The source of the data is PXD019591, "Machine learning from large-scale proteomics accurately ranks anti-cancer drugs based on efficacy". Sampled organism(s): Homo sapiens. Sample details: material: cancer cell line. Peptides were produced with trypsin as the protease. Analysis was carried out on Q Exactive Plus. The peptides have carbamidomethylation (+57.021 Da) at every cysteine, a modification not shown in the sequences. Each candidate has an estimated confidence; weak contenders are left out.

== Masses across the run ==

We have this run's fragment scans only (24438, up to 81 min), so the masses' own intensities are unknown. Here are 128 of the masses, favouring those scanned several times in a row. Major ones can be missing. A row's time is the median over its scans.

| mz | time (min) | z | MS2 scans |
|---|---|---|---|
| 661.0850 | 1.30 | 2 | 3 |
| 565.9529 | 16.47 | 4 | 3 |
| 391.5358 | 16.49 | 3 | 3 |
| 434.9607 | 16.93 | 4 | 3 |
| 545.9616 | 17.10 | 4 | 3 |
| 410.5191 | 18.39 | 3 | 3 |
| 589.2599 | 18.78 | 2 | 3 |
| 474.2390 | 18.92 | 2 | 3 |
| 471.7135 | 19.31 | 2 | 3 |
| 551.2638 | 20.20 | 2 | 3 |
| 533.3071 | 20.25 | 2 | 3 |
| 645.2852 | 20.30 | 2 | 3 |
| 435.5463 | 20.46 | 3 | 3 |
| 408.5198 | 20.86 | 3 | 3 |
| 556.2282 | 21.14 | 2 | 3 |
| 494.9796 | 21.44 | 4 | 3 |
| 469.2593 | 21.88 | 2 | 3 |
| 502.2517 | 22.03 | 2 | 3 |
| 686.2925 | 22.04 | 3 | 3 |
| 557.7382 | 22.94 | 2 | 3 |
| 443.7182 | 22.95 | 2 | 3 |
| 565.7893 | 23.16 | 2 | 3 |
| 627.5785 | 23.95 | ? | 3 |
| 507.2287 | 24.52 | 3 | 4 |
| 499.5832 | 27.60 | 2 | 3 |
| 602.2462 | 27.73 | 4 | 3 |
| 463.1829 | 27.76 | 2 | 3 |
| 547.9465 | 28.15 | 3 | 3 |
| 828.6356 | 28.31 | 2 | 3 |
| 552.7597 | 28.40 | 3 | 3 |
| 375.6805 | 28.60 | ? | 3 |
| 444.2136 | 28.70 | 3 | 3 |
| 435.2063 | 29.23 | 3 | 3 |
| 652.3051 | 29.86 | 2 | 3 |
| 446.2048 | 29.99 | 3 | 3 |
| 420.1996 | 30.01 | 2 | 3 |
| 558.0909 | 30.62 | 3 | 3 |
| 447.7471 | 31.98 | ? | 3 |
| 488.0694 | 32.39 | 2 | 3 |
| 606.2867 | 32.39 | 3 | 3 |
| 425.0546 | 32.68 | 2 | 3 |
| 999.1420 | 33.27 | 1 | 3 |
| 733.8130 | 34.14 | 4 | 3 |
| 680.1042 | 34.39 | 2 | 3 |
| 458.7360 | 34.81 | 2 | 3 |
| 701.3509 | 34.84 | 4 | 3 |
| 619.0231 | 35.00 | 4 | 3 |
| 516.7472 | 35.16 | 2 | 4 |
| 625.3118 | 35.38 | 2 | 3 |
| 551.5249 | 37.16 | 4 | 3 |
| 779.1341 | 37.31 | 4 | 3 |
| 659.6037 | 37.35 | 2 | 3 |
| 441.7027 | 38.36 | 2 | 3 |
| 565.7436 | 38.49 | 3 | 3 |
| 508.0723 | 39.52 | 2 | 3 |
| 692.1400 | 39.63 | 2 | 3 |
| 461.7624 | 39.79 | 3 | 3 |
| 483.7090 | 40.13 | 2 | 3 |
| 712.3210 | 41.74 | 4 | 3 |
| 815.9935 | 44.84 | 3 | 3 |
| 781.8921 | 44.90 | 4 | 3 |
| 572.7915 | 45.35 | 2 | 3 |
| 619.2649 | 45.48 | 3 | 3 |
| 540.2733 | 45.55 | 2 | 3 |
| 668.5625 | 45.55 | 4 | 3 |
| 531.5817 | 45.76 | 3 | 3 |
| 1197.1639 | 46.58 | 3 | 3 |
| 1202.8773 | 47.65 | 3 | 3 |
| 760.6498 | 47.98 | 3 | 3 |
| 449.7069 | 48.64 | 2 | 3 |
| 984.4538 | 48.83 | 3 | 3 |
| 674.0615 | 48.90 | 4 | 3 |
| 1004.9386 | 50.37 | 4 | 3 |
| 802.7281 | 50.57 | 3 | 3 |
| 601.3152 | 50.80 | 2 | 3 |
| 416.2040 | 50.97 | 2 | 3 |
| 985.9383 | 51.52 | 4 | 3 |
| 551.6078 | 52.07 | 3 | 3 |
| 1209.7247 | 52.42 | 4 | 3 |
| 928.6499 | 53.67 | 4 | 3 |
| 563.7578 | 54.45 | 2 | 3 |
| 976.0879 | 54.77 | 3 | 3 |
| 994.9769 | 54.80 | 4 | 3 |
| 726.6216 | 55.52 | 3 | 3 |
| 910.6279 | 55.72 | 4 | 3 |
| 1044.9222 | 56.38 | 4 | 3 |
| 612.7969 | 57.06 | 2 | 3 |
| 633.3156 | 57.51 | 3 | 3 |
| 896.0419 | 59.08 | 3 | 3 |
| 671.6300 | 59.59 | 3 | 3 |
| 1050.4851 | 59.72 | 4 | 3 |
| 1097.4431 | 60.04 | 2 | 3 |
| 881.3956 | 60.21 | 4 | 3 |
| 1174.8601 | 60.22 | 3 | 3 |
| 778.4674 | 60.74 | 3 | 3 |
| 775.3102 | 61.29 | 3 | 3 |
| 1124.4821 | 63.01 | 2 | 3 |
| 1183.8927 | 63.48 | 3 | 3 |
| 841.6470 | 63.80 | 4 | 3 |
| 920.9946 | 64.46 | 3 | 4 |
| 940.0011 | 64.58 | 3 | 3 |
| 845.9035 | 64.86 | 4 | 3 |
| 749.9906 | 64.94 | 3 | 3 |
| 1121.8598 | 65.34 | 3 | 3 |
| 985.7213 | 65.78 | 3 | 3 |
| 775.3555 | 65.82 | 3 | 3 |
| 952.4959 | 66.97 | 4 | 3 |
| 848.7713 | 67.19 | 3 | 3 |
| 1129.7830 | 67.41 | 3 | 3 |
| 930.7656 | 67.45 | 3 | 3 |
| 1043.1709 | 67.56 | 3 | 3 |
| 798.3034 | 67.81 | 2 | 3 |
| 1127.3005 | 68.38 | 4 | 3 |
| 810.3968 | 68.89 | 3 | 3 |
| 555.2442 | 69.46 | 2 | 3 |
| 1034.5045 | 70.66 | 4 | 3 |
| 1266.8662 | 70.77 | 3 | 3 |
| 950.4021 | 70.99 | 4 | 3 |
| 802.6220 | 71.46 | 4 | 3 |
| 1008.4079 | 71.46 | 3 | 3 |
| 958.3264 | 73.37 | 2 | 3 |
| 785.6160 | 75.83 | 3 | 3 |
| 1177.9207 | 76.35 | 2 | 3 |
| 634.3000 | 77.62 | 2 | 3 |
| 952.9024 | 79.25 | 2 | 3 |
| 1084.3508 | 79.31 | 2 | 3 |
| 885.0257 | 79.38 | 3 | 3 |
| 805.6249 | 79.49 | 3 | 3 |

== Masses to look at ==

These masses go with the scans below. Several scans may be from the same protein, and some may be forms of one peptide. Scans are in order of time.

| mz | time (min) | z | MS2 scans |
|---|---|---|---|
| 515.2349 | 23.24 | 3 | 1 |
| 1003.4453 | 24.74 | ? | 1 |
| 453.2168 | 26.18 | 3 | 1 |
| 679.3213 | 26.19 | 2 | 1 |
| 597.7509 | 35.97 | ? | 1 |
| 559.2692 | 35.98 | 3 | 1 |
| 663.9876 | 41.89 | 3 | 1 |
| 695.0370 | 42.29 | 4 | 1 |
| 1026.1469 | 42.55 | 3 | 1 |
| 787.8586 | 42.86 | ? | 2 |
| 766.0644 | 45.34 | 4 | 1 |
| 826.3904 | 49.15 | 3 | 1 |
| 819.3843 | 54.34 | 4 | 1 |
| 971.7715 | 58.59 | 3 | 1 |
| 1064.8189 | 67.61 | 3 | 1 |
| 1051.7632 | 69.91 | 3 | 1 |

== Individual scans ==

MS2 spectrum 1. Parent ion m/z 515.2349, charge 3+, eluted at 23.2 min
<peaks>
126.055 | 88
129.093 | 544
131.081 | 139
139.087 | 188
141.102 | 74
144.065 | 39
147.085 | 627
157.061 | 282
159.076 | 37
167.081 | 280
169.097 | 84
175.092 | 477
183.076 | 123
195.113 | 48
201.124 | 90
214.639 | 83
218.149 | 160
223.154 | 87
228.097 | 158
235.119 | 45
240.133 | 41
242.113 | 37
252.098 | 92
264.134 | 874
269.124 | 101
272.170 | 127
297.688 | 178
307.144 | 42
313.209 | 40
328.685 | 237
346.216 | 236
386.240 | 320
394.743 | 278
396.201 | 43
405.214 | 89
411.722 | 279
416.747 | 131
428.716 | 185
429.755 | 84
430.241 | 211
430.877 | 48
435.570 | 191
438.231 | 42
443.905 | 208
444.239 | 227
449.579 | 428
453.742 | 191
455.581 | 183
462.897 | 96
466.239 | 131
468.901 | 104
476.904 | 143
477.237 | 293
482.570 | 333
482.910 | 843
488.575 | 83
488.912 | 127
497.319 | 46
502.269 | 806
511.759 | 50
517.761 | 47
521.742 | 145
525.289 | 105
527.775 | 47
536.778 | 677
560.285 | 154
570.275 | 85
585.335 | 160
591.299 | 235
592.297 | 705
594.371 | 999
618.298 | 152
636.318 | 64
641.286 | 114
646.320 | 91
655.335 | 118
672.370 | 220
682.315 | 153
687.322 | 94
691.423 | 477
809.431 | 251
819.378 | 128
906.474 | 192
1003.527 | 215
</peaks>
Peak labels:
157.061	b2-H2O
201.124	y2-NH3
218.149	y2
228.097	b3-H2O
240.133	internal APA
386.240	y4
405.214	y9(2+)
453.742	y10(2+)
482.570	precursor-H3PO4(3+)
502.269	y11(2+)
536.778	y12-H3PO4(2+)
585.335	y7
636.318	y14-H3PO4(2+)
641.286	y13-NH3(2+)
655.335	y8-NH3
672.370	y8
809.431	y9
906.474	y10
1003.527	y11
Proposed peptides:
  SSAQS[Phospho]PPHSAGAPAAK [fair]
  SS[Phospho]AQSPPHSAGAPAAK [speculative]
  S[Phospho]SAQSPPHSAGAPAAK [speculative]
Positional isomers that this scan does not fully resolve.

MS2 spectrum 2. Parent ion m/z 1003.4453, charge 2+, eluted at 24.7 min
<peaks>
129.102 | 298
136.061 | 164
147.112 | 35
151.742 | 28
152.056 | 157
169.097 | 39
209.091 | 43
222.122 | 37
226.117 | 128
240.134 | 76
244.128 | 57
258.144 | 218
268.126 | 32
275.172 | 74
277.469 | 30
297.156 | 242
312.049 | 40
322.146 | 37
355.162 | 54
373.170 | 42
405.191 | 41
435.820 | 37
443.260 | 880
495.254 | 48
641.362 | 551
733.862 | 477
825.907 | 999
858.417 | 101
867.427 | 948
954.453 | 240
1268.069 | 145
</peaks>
Peak labels:
129.102	y1-H2O
147.112	y1
169.097	internal PA
258.144	y2-NH3
275.172	y2
297.156	internal PAQ
355.162	b4-H3PO4
443.260	y4
495.254	internal PTPAQ
641.362	y6
733.862	y14(2+)
825.907	y16(2+)
867.427	y17-H3PO4(2+)
954.453	precursor-H3PO4(2+)
Proposed peptides:
  SST[Phospho]PSHGQTTATEPTPAQK [fair]
  S[Phospho]STPSHGQTTATEPTPAQK [speculative]
Positional isomers that this scan does not fully resolve.

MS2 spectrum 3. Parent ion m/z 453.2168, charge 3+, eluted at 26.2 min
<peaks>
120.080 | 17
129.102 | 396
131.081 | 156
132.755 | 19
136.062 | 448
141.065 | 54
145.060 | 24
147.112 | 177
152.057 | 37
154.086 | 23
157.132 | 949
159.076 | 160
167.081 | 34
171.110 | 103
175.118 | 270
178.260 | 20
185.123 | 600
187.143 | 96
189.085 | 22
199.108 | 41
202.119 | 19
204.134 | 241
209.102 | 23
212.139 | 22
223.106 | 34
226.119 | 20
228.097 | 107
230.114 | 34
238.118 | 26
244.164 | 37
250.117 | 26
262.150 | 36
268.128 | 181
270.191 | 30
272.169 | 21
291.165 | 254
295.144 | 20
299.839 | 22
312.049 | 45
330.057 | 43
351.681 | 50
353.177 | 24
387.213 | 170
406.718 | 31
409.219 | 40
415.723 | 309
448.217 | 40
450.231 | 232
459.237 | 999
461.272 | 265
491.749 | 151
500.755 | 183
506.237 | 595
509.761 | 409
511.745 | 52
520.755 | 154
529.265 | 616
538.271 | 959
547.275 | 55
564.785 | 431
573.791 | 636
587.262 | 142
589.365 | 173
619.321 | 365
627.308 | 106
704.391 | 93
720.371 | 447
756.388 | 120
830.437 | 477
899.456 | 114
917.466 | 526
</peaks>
Peak labels:
129.102	y1-H2O
131.081	internal GT-CO
141.065	internal GT-H2O
145.060	internal SG
147.112	y1
157.132	a2
159.076	internal GT
189.085	internal TS
204.134	y2
230.114	internal AGT
291.165	y3
387.213	y8-H3PO4(2+)
415.723	y9-H3PO4(2+)
459.237	y10-H3PO4(2+)
461.272	y5
509.761	y11-H3PO4(2+)
538.271	y12-H3PO4(2+)
573.791	y13-H3PO4(2+)
587.262	y12(2+)
589.365	y6
704.391	y7
830.437	y9-H3PO4
917.466	y10-H3PO4
Proposed peptides:
  LAGTSGS[Phospho]DKGLSGK [firm]

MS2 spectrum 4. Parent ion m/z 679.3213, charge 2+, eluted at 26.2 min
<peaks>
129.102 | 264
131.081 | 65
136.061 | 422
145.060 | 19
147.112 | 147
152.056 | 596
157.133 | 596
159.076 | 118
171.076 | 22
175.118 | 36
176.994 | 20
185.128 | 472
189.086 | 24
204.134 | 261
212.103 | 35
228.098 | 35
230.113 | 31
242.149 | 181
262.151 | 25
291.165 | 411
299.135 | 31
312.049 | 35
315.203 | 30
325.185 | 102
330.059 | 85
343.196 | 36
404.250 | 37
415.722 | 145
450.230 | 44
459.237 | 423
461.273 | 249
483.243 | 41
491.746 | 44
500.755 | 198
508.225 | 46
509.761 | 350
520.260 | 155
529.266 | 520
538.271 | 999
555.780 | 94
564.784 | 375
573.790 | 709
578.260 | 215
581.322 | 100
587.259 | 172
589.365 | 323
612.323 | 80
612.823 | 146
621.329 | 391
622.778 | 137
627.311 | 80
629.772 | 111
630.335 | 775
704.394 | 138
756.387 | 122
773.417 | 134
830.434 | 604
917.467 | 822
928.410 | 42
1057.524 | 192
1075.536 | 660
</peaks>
Same neutral mass as scan 3, at another charge and at about the same time. The peaks in common include that scan's y1, y2, y3, y5, y6, y7 and y12(2+).
Peak labels:
129.102	y1-H2O
131.081	internal GT-CO
145.060	internal SG
147.112	y1
157.133	a2
159.076	internal GT
171.076	internal TS-H2O
185.128	b2
189.086	internal TS
204.134	y2
212.103	internal AGT-H2O
230.113	internal AGT
242.149	b3
291.165	y3
315.203	a4
325.185	b4-H2O
343.196	b4
404.250	y4
415.722	y9-H3PO4(2+)
459.237	y10-H3PO4(2+)
461.273	y5
508.225	y10(2+)
509.761	y11-H3PO4(2+)
538.271	y12-H3PO4(2+)
573.790	y13-H3PO4(2+)
587.259	y12(2+)
589.365	y6
622.778	y13(2+)
630.335	precursor-H3PO4(2+)
704.394	y7
773.417	y8-H3PO4
830.434	y9-H3PO4
917.467	y10-H3PO4
928.410	y9
1075.536	y12-H3PO4
Proposed peptides:
  LAGTSGS[Phospho]DKGLSGK [firm]

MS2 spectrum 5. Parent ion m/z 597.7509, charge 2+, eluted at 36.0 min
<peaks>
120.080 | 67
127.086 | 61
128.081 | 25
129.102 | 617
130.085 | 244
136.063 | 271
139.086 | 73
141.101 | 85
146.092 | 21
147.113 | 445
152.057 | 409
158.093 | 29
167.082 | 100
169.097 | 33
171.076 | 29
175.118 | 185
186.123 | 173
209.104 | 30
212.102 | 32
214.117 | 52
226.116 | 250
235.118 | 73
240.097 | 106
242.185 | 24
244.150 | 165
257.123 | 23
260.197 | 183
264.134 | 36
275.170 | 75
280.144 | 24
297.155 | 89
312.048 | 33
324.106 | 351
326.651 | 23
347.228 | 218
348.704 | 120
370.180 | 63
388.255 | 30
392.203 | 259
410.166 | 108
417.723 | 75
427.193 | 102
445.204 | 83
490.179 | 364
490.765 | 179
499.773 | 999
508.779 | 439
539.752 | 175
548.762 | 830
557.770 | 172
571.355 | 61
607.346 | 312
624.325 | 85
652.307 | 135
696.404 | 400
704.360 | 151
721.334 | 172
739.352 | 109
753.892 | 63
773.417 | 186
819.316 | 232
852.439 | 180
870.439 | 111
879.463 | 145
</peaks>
Peak labels:
129.102	y1-H2O
130.085	y1-NH3
147.113	y1
242.185	y2-H2O
260.197	y2
324.106	b2
347.228	y3
427.193	y7-H2O(2+)
490.179	b4-H3PO4
548.762	precursor-H3PO4(2+)
607.346	y5
773.417	y7-H3PO4
Proposed peptides:
  RS[Phospho]PS[Phospho]PYSLK [fair]

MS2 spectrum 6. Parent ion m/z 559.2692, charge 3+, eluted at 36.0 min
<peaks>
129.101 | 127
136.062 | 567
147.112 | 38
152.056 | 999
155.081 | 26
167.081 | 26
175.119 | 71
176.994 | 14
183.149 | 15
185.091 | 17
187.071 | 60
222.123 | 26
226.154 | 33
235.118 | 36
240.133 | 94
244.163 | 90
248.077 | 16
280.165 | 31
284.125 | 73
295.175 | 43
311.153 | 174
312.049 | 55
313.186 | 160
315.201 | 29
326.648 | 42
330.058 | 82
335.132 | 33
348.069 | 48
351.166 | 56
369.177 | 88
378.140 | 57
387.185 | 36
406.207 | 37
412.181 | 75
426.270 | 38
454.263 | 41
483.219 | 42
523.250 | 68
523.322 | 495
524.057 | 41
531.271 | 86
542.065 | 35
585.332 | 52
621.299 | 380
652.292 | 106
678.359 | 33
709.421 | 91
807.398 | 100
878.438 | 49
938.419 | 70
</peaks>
Peak labels:
129.101	y1-H2O
147.112	y1
155.081	internal PG
185.091	b3-H2O(2+)
187.071	internal GE
226.154	y2-H2O
240.133	b2-H2O
244.163	y2
284.125	internal EPG
311.153	y5(2+)
313.186	y3-H3PO4
326.648	b6-H2O(2+)
369.177	b3-H2O
378.140	internal PLS[Phospho]
387.185	b3
412.181	internal PGEQ
426.270	y4-H3PO4
483.219	internal PGEQA
523.250	b5-H2O
523.322	y5-H3PO4
621.299	y5
652.292	b6-H2O
709.421	y7-H3PO4
807.398	y7
878.438	y8
938.419	b9-H2O
Proposed peptides:
  EKEPGEQASVPLS[Phospho]PK [firm]

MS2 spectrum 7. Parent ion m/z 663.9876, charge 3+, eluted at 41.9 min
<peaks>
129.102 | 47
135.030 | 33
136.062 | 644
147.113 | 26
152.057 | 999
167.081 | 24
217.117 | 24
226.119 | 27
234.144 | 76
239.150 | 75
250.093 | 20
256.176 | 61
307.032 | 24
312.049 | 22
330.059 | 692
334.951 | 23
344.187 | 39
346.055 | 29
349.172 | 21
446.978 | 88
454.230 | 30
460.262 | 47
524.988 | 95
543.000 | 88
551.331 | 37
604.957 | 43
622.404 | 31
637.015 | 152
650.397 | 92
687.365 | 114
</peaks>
Peak labels:
129.102	y1-H2O
147.113	y1
217.117	y2-NH3
234.144	y2
239.150	b2-NH3
256.176	b2
344.187	y6(2+)
349.172	y3
551.331	b5
622.404	a6
650.397	b6
687.365	y6
Proposed peptides:
  VRPPTVMS[Phospho]PSGNPQLDSK [fair]
  VRPPTVMSPS[Phospho]GNPQLDSK [speculative]
Positional isomers that this scan does not fully resolve.

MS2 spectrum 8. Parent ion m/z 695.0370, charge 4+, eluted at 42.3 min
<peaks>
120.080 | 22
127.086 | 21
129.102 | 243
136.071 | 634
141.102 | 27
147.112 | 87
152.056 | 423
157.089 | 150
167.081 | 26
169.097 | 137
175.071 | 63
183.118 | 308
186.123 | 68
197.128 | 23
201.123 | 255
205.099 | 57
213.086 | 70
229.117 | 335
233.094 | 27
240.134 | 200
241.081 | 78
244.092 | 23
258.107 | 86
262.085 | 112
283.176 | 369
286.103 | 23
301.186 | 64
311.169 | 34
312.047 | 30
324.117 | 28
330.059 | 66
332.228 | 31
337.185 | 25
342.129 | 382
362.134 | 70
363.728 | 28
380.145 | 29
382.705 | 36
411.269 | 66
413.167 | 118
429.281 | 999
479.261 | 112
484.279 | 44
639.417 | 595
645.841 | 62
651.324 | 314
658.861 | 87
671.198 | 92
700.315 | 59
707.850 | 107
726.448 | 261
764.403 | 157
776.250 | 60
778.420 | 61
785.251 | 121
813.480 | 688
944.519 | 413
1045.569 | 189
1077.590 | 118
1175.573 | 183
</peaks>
Peak labels:
129.102	y1-H2O
147.112	y1
175.071	internal SS
186.123	internal GK
201.123	a2
205.099	internal TM-CO
229.117	b2
233.094	internal TM
244.092	internal EN
283.176	internal PGK
332.228	y3
362.134	internal DYT-H2O
363.728	y7(2+)
380.145	internal DYT
411.269	y4-H2O
429.281	y4
639.417	y6
726.448	y7
776.250	b13-H2O(2+)
785.251	b13(2+)
813.480	y8
944.519	y9
1045.569	y10
Proposed peptides:
  LDSS[Phospho]EMDHSENEDYTMSSPLPGKK [speculative]
  LDS[Phospho]SEMDHSENEDYTMSSPLPGKK [speculative]
  LDSSEMDHS[Phospho]ENEDYTMSSPLPGKK [speculative]
Positional isomers that this scan does not fully resolve.

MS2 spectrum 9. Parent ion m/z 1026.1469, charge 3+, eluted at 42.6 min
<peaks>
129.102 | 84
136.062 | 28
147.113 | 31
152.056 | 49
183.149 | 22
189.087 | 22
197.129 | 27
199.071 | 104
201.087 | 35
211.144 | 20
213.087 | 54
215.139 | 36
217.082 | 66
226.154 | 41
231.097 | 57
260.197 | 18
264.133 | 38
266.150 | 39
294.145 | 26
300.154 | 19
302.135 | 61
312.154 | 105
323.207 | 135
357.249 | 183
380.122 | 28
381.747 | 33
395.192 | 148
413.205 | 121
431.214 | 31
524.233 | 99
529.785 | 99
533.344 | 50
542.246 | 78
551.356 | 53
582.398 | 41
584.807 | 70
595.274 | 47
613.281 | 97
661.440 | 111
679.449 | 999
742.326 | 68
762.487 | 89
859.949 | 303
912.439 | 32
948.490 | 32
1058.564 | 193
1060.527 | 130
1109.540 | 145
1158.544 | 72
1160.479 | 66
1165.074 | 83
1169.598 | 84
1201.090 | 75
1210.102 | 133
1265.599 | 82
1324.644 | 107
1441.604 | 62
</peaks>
Peak labels:
129.102	y1-H2O
147.113	y1
183.149	internal PL-CO
189.087	a2
197.129	internal LT-H2O
199.071	b2-H2O
201.087	internal EA
211.144	internal PL
213.087	internal TE-H2O
215.139	internal LT
217.082	b2
226.154	internal PK
231.097	internal TE
260.197	y2
300.154	internal AEV
302.135	internal TEA
312.154	b3-H2O
323.207	internal PPK
357.249	y3
380.122	internal PTT[Phospho]
381.747	y7-H3PO4(2+)
413.205	b4-H2O
431.214	b4
529.785	y9(2+)
533.344	internal PPKPL
542.246	b5-H2O
582.398	y5
584.807	y10-H2O(2+)
613.281	b6-H2O
679.449	y6
742.326	b7-H2O
762.487	y7-H3PO4
912.439	b9-H2O
1058.564	y9
1060.527	y20-H3PO4(2+)
1169.598	y10-NH3
1210.102	y23-H3PO4(2+)
Proposed peptides:
  ESLTEAEVATEKEGEDGDQPTT[Phospho]PPKPLK [good]

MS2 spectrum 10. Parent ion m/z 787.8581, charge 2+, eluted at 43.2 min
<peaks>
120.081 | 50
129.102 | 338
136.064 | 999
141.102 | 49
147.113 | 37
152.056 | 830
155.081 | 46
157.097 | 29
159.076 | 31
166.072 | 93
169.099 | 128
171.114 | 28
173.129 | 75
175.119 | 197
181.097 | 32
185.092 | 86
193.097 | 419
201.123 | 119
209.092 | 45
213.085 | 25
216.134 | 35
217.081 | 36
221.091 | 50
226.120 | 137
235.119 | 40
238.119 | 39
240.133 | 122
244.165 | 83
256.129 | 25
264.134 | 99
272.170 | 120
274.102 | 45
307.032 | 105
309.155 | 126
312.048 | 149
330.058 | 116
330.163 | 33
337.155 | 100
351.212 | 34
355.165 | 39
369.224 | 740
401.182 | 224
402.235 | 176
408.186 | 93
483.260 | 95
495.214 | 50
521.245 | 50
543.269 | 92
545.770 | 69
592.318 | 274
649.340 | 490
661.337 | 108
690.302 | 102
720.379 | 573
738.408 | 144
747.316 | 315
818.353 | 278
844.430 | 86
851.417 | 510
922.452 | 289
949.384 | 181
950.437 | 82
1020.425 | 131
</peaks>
Peak labels:
155.081	internal GP
173.129	a2
175.119	y1
201.123	b2
217.081	internal SE
226.120	internal GPA
240.133	internal PAA
272.170	y2
274.102	internal SEG
330.163	b3
351.212	y3-H2O
369.224	y3
545.770	y12-H3PO4(2+)
592.318	y6-H3PO4
649.340	y7-H3PO4
690.302	y6
720.379	y8-H3PO4
747.316	y7
818.353	y8
851.417	y9-H3PO4
922.452	y10-H3PO4
949.384	y9
1020.425	y10
Proposed peptides:
  LSEGPAAMAGPGS[Phospho]PPR [firm]

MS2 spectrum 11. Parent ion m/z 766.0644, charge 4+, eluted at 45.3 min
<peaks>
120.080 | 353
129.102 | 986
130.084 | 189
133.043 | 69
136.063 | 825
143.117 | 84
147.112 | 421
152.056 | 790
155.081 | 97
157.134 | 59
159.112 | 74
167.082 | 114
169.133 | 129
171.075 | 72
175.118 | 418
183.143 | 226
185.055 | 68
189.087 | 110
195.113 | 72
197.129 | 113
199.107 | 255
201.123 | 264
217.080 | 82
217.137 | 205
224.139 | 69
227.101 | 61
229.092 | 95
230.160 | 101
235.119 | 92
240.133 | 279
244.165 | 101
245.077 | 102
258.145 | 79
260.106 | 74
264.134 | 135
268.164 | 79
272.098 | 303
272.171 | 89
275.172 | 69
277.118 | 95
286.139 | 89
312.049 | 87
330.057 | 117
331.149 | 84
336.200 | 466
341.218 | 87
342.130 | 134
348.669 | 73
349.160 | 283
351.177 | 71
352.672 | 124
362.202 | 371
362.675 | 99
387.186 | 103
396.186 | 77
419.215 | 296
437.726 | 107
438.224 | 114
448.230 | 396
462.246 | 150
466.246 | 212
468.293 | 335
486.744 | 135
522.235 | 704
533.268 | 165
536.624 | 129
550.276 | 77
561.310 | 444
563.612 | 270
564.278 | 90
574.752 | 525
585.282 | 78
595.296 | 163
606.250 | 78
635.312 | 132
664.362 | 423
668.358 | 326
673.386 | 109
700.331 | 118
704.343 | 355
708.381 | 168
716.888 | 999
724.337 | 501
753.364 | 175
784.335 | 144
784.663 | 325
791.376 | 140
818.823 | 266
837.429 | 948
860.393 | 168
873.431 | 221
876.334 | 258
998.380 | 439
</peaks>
Peak labels:
120.080	F immonium
129.102	y1-H2O
130.084	y1-NH3
133.043	C(cam) immonium
147.112	y1
258.145	y2-NH3
275.172	y2
349.160	internal PNH
351.177	internal NHV
352.672	y6-H3PO4(2+)
362.202	y3
396.186	y7-H3PO4(2+)
419.215	b7(2+)
448.230	internal PNHV
462.246	b4
522.235	y4
533.268	b9(2+)
561.310	b5
595.296	internal PNHVF
635.312	y5
704.343	y6-H3PO4
708.381	b6
724.337	internal PNHVFE
791.376	y7-H3PO4
837.429	b7
Proposed peptides:
  IPNHVFEIDEDCEKDEDSSS[Phospho]LCSQK [good]

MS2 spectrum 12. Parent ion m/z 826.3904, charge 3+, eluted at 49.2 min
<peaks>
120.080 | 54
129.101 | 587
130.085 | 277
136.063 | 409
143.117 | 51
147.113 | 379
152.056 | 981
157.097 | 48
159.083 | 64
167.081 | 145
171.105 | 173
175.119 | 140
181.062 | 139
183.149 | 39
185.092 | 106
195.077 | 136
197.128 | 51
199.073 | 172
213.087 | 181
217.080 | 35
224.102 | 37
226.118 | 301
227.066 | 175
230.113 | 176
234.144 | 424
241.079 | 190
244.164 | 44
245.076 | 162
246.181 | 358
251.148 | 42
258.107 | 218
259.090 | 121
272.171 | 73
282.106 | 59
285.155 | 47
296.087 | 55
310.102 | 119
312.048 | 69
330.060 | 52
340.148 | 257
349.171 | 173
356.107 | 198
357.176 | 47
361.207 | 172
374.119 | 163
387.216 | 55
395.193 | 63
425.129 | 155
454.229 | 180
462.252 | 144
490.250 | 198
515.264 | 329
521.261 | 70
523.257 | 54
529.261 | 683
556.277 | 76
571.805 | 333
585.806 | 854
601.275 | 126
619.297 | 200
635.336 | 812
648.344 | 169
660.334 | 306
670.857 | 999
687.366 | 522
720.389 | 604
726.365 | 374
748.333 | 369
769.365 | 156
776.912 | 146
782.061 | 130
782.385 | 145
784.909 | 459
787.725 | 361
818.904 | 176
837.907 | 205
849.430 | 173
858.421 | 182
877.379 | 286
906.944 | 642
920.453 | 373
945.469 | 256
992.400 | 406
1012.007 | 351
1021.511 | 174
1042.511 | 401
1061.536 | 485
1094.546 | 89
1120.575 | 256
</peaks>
Peak labels:
129.101	y1-H2O
130.085	y1-NH3
147.113	y1
230.113	a2
234.144	y2
241.079	b2-NH3
258.107	b2
340.148	b3-NH3
349.171	y3
357.176	b3
387.216	internal MVR
454.229	internal PQLD
462.252	y4
556.277	y11-H3PO4(2+)
687.366	y6
726.365	b6-NH3
818.904	y16-H3PO4(2+)
858.421	y8
920.453	b8-NH3
945.469	y9
1012.007	y19-H3PO4(2+)
1021.511	b9-NH3
1042.511	y10
1061.536	y20-H3PO4(2+)
1120.575	b10-NH3
Proposed peptides:
  QEVMVRPPTVMS[Phospho]PSGNPQLDSK [firm]

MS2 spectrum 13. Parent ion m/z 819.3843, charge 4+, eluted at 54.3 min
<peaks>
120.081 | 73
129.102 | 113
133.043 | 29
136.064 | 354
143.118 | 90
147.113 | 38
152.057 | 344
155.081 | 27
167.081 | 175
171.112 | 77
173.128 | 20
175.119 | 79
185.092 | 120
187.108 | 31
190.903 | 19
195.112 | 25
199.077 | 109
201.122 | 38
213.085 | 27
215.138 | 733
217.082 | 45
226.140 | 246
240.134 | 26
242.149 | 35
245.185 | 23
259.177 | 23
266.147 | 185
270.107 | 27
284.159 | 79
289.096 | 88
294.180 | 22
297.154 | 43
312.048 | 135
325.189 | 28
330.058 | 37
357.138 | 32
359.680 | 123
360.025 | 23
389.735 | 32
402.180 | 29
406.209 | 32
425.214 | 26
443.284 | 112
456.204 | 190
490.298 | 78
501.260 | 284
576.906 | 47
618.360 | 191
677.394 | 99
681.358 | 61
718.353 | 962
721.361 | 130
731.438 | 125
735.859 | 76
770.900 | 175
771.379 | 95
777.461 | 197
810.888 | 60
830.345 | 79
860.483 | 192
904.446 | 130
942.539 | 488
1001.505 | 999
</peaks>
Peak labels:
129.102	y1-H2O
133.043	C(cam) immonium
147.113	y1
187.108	b2
201.122	y2-NH3
266.147	internal VPS-H2O
270.107	internal GPD
284.159	internal VPS
297.154	internal PAQ
357.138	internal SGPD
359.680	y7(2+)
406.209	y4
456.204	b5
501.260	y10(2+)
681.358	b7
718.353	y7
830.345	b16(2+)
904.446	y9
1001.505	y10
Proposed peptides:
  VSGPDPKPGSNCS[Phospho]PAQSVLSEVPSVPTNGMAK [fair]
  VSGPDPKPGS[Phospho]NCSPAQSVLSEVPSVPTNGMAK [speculative]
Positional isomers that this scan does not fully resolve.

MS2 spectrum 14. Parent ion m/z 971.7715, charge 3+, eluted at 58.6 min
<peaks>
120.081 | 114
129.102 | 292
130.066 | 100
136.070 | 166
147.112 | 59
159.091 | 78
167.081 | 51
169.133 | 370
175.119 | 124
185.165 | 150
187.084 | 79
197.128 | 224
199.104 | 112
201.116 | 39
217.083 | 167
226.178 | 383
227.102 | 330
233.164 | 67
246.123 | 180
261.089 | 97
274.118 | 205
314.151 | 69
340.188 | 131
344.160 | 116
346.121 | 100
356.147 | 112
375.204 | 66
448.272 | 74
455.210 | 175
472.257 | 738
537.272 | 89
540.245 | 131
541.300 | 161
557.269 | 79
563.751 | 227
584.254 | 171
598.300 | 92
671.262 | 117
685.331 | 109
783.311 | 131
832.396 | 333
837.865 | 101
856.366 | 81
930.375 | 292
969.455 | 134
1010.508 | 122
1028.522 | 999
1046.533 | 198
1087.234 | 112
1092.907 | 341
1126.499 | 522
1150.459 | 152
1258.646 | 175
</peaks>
Peak labels:
120.081	F immonium
129.102	y1-H2O
147.112	y1
159.091	W immonium
169.133	internal PV-CO
197.128	internal PV
217.083	internal SE
246.123	a2
274.118	b2
346.121	internal SEE
375.204	y3
472.257	y4
563.751	y10(2+)
598.300	y6-H3PO4
671.262	internal PSDNEQ
685.331	y7-H3PO4
783.311	y7
832.396	y8-H3PO4
837.865	b15(2+)
930.375	y8
1028.522	y10-H3PO4
1126.499	y10
Proposed peptides:
  SWSEESLKPSDNEQGLPVFSGS[Phospho]PPMK [good]

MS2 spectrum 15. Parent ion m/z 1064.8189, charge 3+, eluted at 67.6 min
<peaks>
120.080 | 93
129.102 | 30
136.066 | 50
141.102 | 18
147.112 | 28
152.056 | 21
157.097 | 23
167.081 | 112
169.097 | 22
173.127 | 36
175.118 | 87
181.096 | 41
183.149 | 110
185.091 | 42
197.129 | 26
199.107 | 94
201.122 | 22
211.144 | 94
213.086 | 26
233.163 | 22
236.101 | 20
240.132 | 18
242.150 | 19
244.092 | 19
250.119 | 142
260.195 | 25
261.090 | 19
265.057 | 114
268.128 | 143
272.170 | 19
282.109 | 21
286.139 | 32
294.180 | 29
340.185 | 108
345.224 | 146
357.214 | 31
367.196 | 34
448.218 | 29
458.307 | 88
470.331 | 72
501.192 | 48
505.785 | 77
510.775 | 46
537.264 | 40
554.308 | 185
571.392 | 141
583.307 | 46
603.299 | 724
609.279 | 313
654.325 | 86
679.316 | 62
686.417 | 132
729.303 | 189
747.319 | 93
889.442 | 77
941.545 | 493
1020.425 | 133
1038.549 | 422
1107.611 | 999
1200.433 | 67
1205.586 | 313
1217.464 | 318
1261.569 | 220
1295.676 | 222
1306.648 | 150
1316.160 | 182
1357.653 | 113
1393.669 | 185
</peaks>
Peak labels:
173.127	internal TV-CO
175.118	y1
181.096	internal PT-H2O
185.091	a2
199.107	internal PT
201.122	internal TV
213.086	b2
261.090	internal ME
265.057	internal PS[Phospho]
268.128	internal TPS-H2O
282.109	b3-H2O
286.139	internal TPS
345.224	y3
458.307	y4
501.192	b5
505.785	y10-H3PO4(2+)
554.308	y11-H3PO4(2+)
571.392	y5
583.307	internal PTPSTV
603.299	y11(2+)
686.417	y6
729.303	b7
889.442	y17(2+)
941.545	y9
1107.611	y11-H3PO4
1200.433	b12-NH3
1205.586	y11
1217.464	b12
1306.648	y12
1393.669	y13
Proposed peptides:
  DPSSNDINGGMEPTPSTVSTPS[Phospho]PSADLLGLR [firm]

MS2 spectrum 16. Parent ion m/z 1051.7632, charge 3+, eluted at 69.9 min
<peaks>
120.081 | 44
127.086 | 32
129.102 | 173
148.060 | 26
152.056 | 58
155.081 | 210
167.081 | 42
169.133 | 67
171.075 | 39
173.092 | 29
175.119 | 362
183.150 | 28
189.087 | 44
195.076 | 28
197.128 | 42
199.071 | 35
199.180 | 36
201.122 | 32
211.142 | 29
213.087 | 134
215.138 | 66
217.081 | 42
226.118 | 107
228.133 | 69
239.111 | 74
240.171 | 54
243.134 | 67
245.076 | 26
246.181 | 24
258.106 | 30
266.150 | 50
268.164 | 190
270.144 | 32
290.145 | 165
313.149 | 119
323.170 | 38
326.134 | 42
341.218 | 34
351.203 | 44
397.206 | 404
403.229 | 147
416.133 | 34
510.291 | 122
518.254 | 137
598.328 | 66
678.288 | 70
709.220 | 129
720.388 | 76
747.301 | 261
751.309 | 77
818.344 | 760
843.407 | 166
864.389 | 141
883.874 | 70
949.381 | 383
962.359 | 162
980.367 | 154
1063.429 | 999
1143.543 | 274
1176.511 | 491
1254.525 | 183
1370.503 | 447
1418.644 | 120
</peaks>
Peak labels:
127.086	internal PG-CO
155.081	internal PG
171.075	internal ST-H2O
175.119	y1
189.087	internal ST
197.128	internal TI-H2O
199.071	internal TD-H2O
213.087	internal DP
215.138	internal TI
217.081	internal TD
228.133	internal LN
239.111	b2
243.134	internal LE
268.164	internal PGL
290.145	y2
341.218	internal ILN
397.206	internal PGLE
403.229	y3
510.291	internal PGLEI
518.254	y4
678.288	y5
709.220	b6
747.301	y6-H3PO4
818.344	y7-H3PO4
843.407	y15-H3PO4(2+)
949.381	y8-H3PO4
962.359	b9-H2O
980.367	b9
1176.511	y10-H3PO4
1370.503	b13
1418.644	y12-H3PO4
Proposed peptides:
  HTS[Phospho]STDGTITSSDPGLEILNMAS[Phospho]CDLDR [tentative]
  HTSS[Phospho]TDGTITSSDPGLEILNMAS[Phospho]CDLDR [tentative]
  HTSST[Phospho]DGTITSSDPGLEILNMAS[Phospho]CDLDR [speculative]
Positional isomers that this scan does not fully resolve.

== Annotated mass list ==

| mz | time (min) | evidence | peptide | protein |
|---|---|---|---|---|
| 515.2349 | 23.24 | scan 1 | SSAQS[Phospho]PPHSAGAPAAK (site uncertain) | KMT2C |
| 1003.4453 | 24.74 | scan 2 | SST[Phospho]PSHGQTTATEPTPAQK (uncertain) | BCL9, if the peptide is right |
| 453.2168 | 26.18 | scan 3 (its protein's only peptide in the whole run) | LAGTSGS[Phospho]DKGLSGK | THYN1 (rests on one peptide) |
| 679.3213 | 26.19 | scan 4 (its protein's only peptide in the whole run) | LAGTSGS[Phospho]DKGLSGK | THYN1 (rests on one peptide) |
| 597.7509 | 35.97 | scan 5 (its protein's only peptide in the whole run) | RS[Phospho]PS[Phospho]PYSLK (uncertain) | BRPF3, if the peptide is right (rests on one peptide) |
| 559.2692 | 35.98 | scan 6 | EKEPGEQASVPLS[Phospho]PK | HTT |
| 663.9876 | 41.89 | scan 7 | VRPPTVMS[Phospho]PSGNPQLDSK (site uncertain) | BCL9 |
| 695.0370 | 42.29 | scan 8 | LDSS[Phospho]EMDHSENEDYTMSSPLPGKK (site uncertain) | PDS5B |
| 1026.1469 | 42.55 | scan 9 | ESLTEAEVATEKEGEDGDQPTT[Phospho]PPKPLK | LIG1 |
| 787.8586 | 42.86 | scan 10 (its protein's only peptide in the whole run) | LSEGPAAMAGPGS[Phospho]PPR | RUSC2 (rests on one peptide) |
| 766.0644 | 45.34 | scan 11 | IPNHVFEIDEDCEKDEDSSS[Phospho]LCSQK | DOCK11 |
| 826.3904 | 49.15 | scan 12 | QEVMVRPPTVMS[Phospho]PSGNPQLDSK | BCL9 |
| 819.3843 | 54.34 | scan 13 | VSGPDPKPGSNCS[Phospho]PAQSVLSEVPSVPTNGMAK (uncertain) | UBA1, if the peptide is right |
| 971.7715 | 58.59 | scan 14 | SWSEESLKPSDNEQGLPVFSGS[Phospho]PPMK | BCOR |
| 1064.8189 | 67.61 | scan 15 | DPSSNDINGGMEPTPSTVSTPS[Phospho]PSADLLGLR | AP2A1 |
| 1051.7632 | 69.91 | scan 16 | HTS[Phospho]STDGTITSSDPGLEILNMAS[Phospho]CDLDR (site uncertain) | IRAG2 |

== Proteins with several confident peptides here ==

- Scans 7 and 12: 2 peptides of B-cell CLL/lymphoma 9 protein (BCL9, O00512). These scans cover residues 24-45 of its 1426 residues. Scan 2 may belong here too.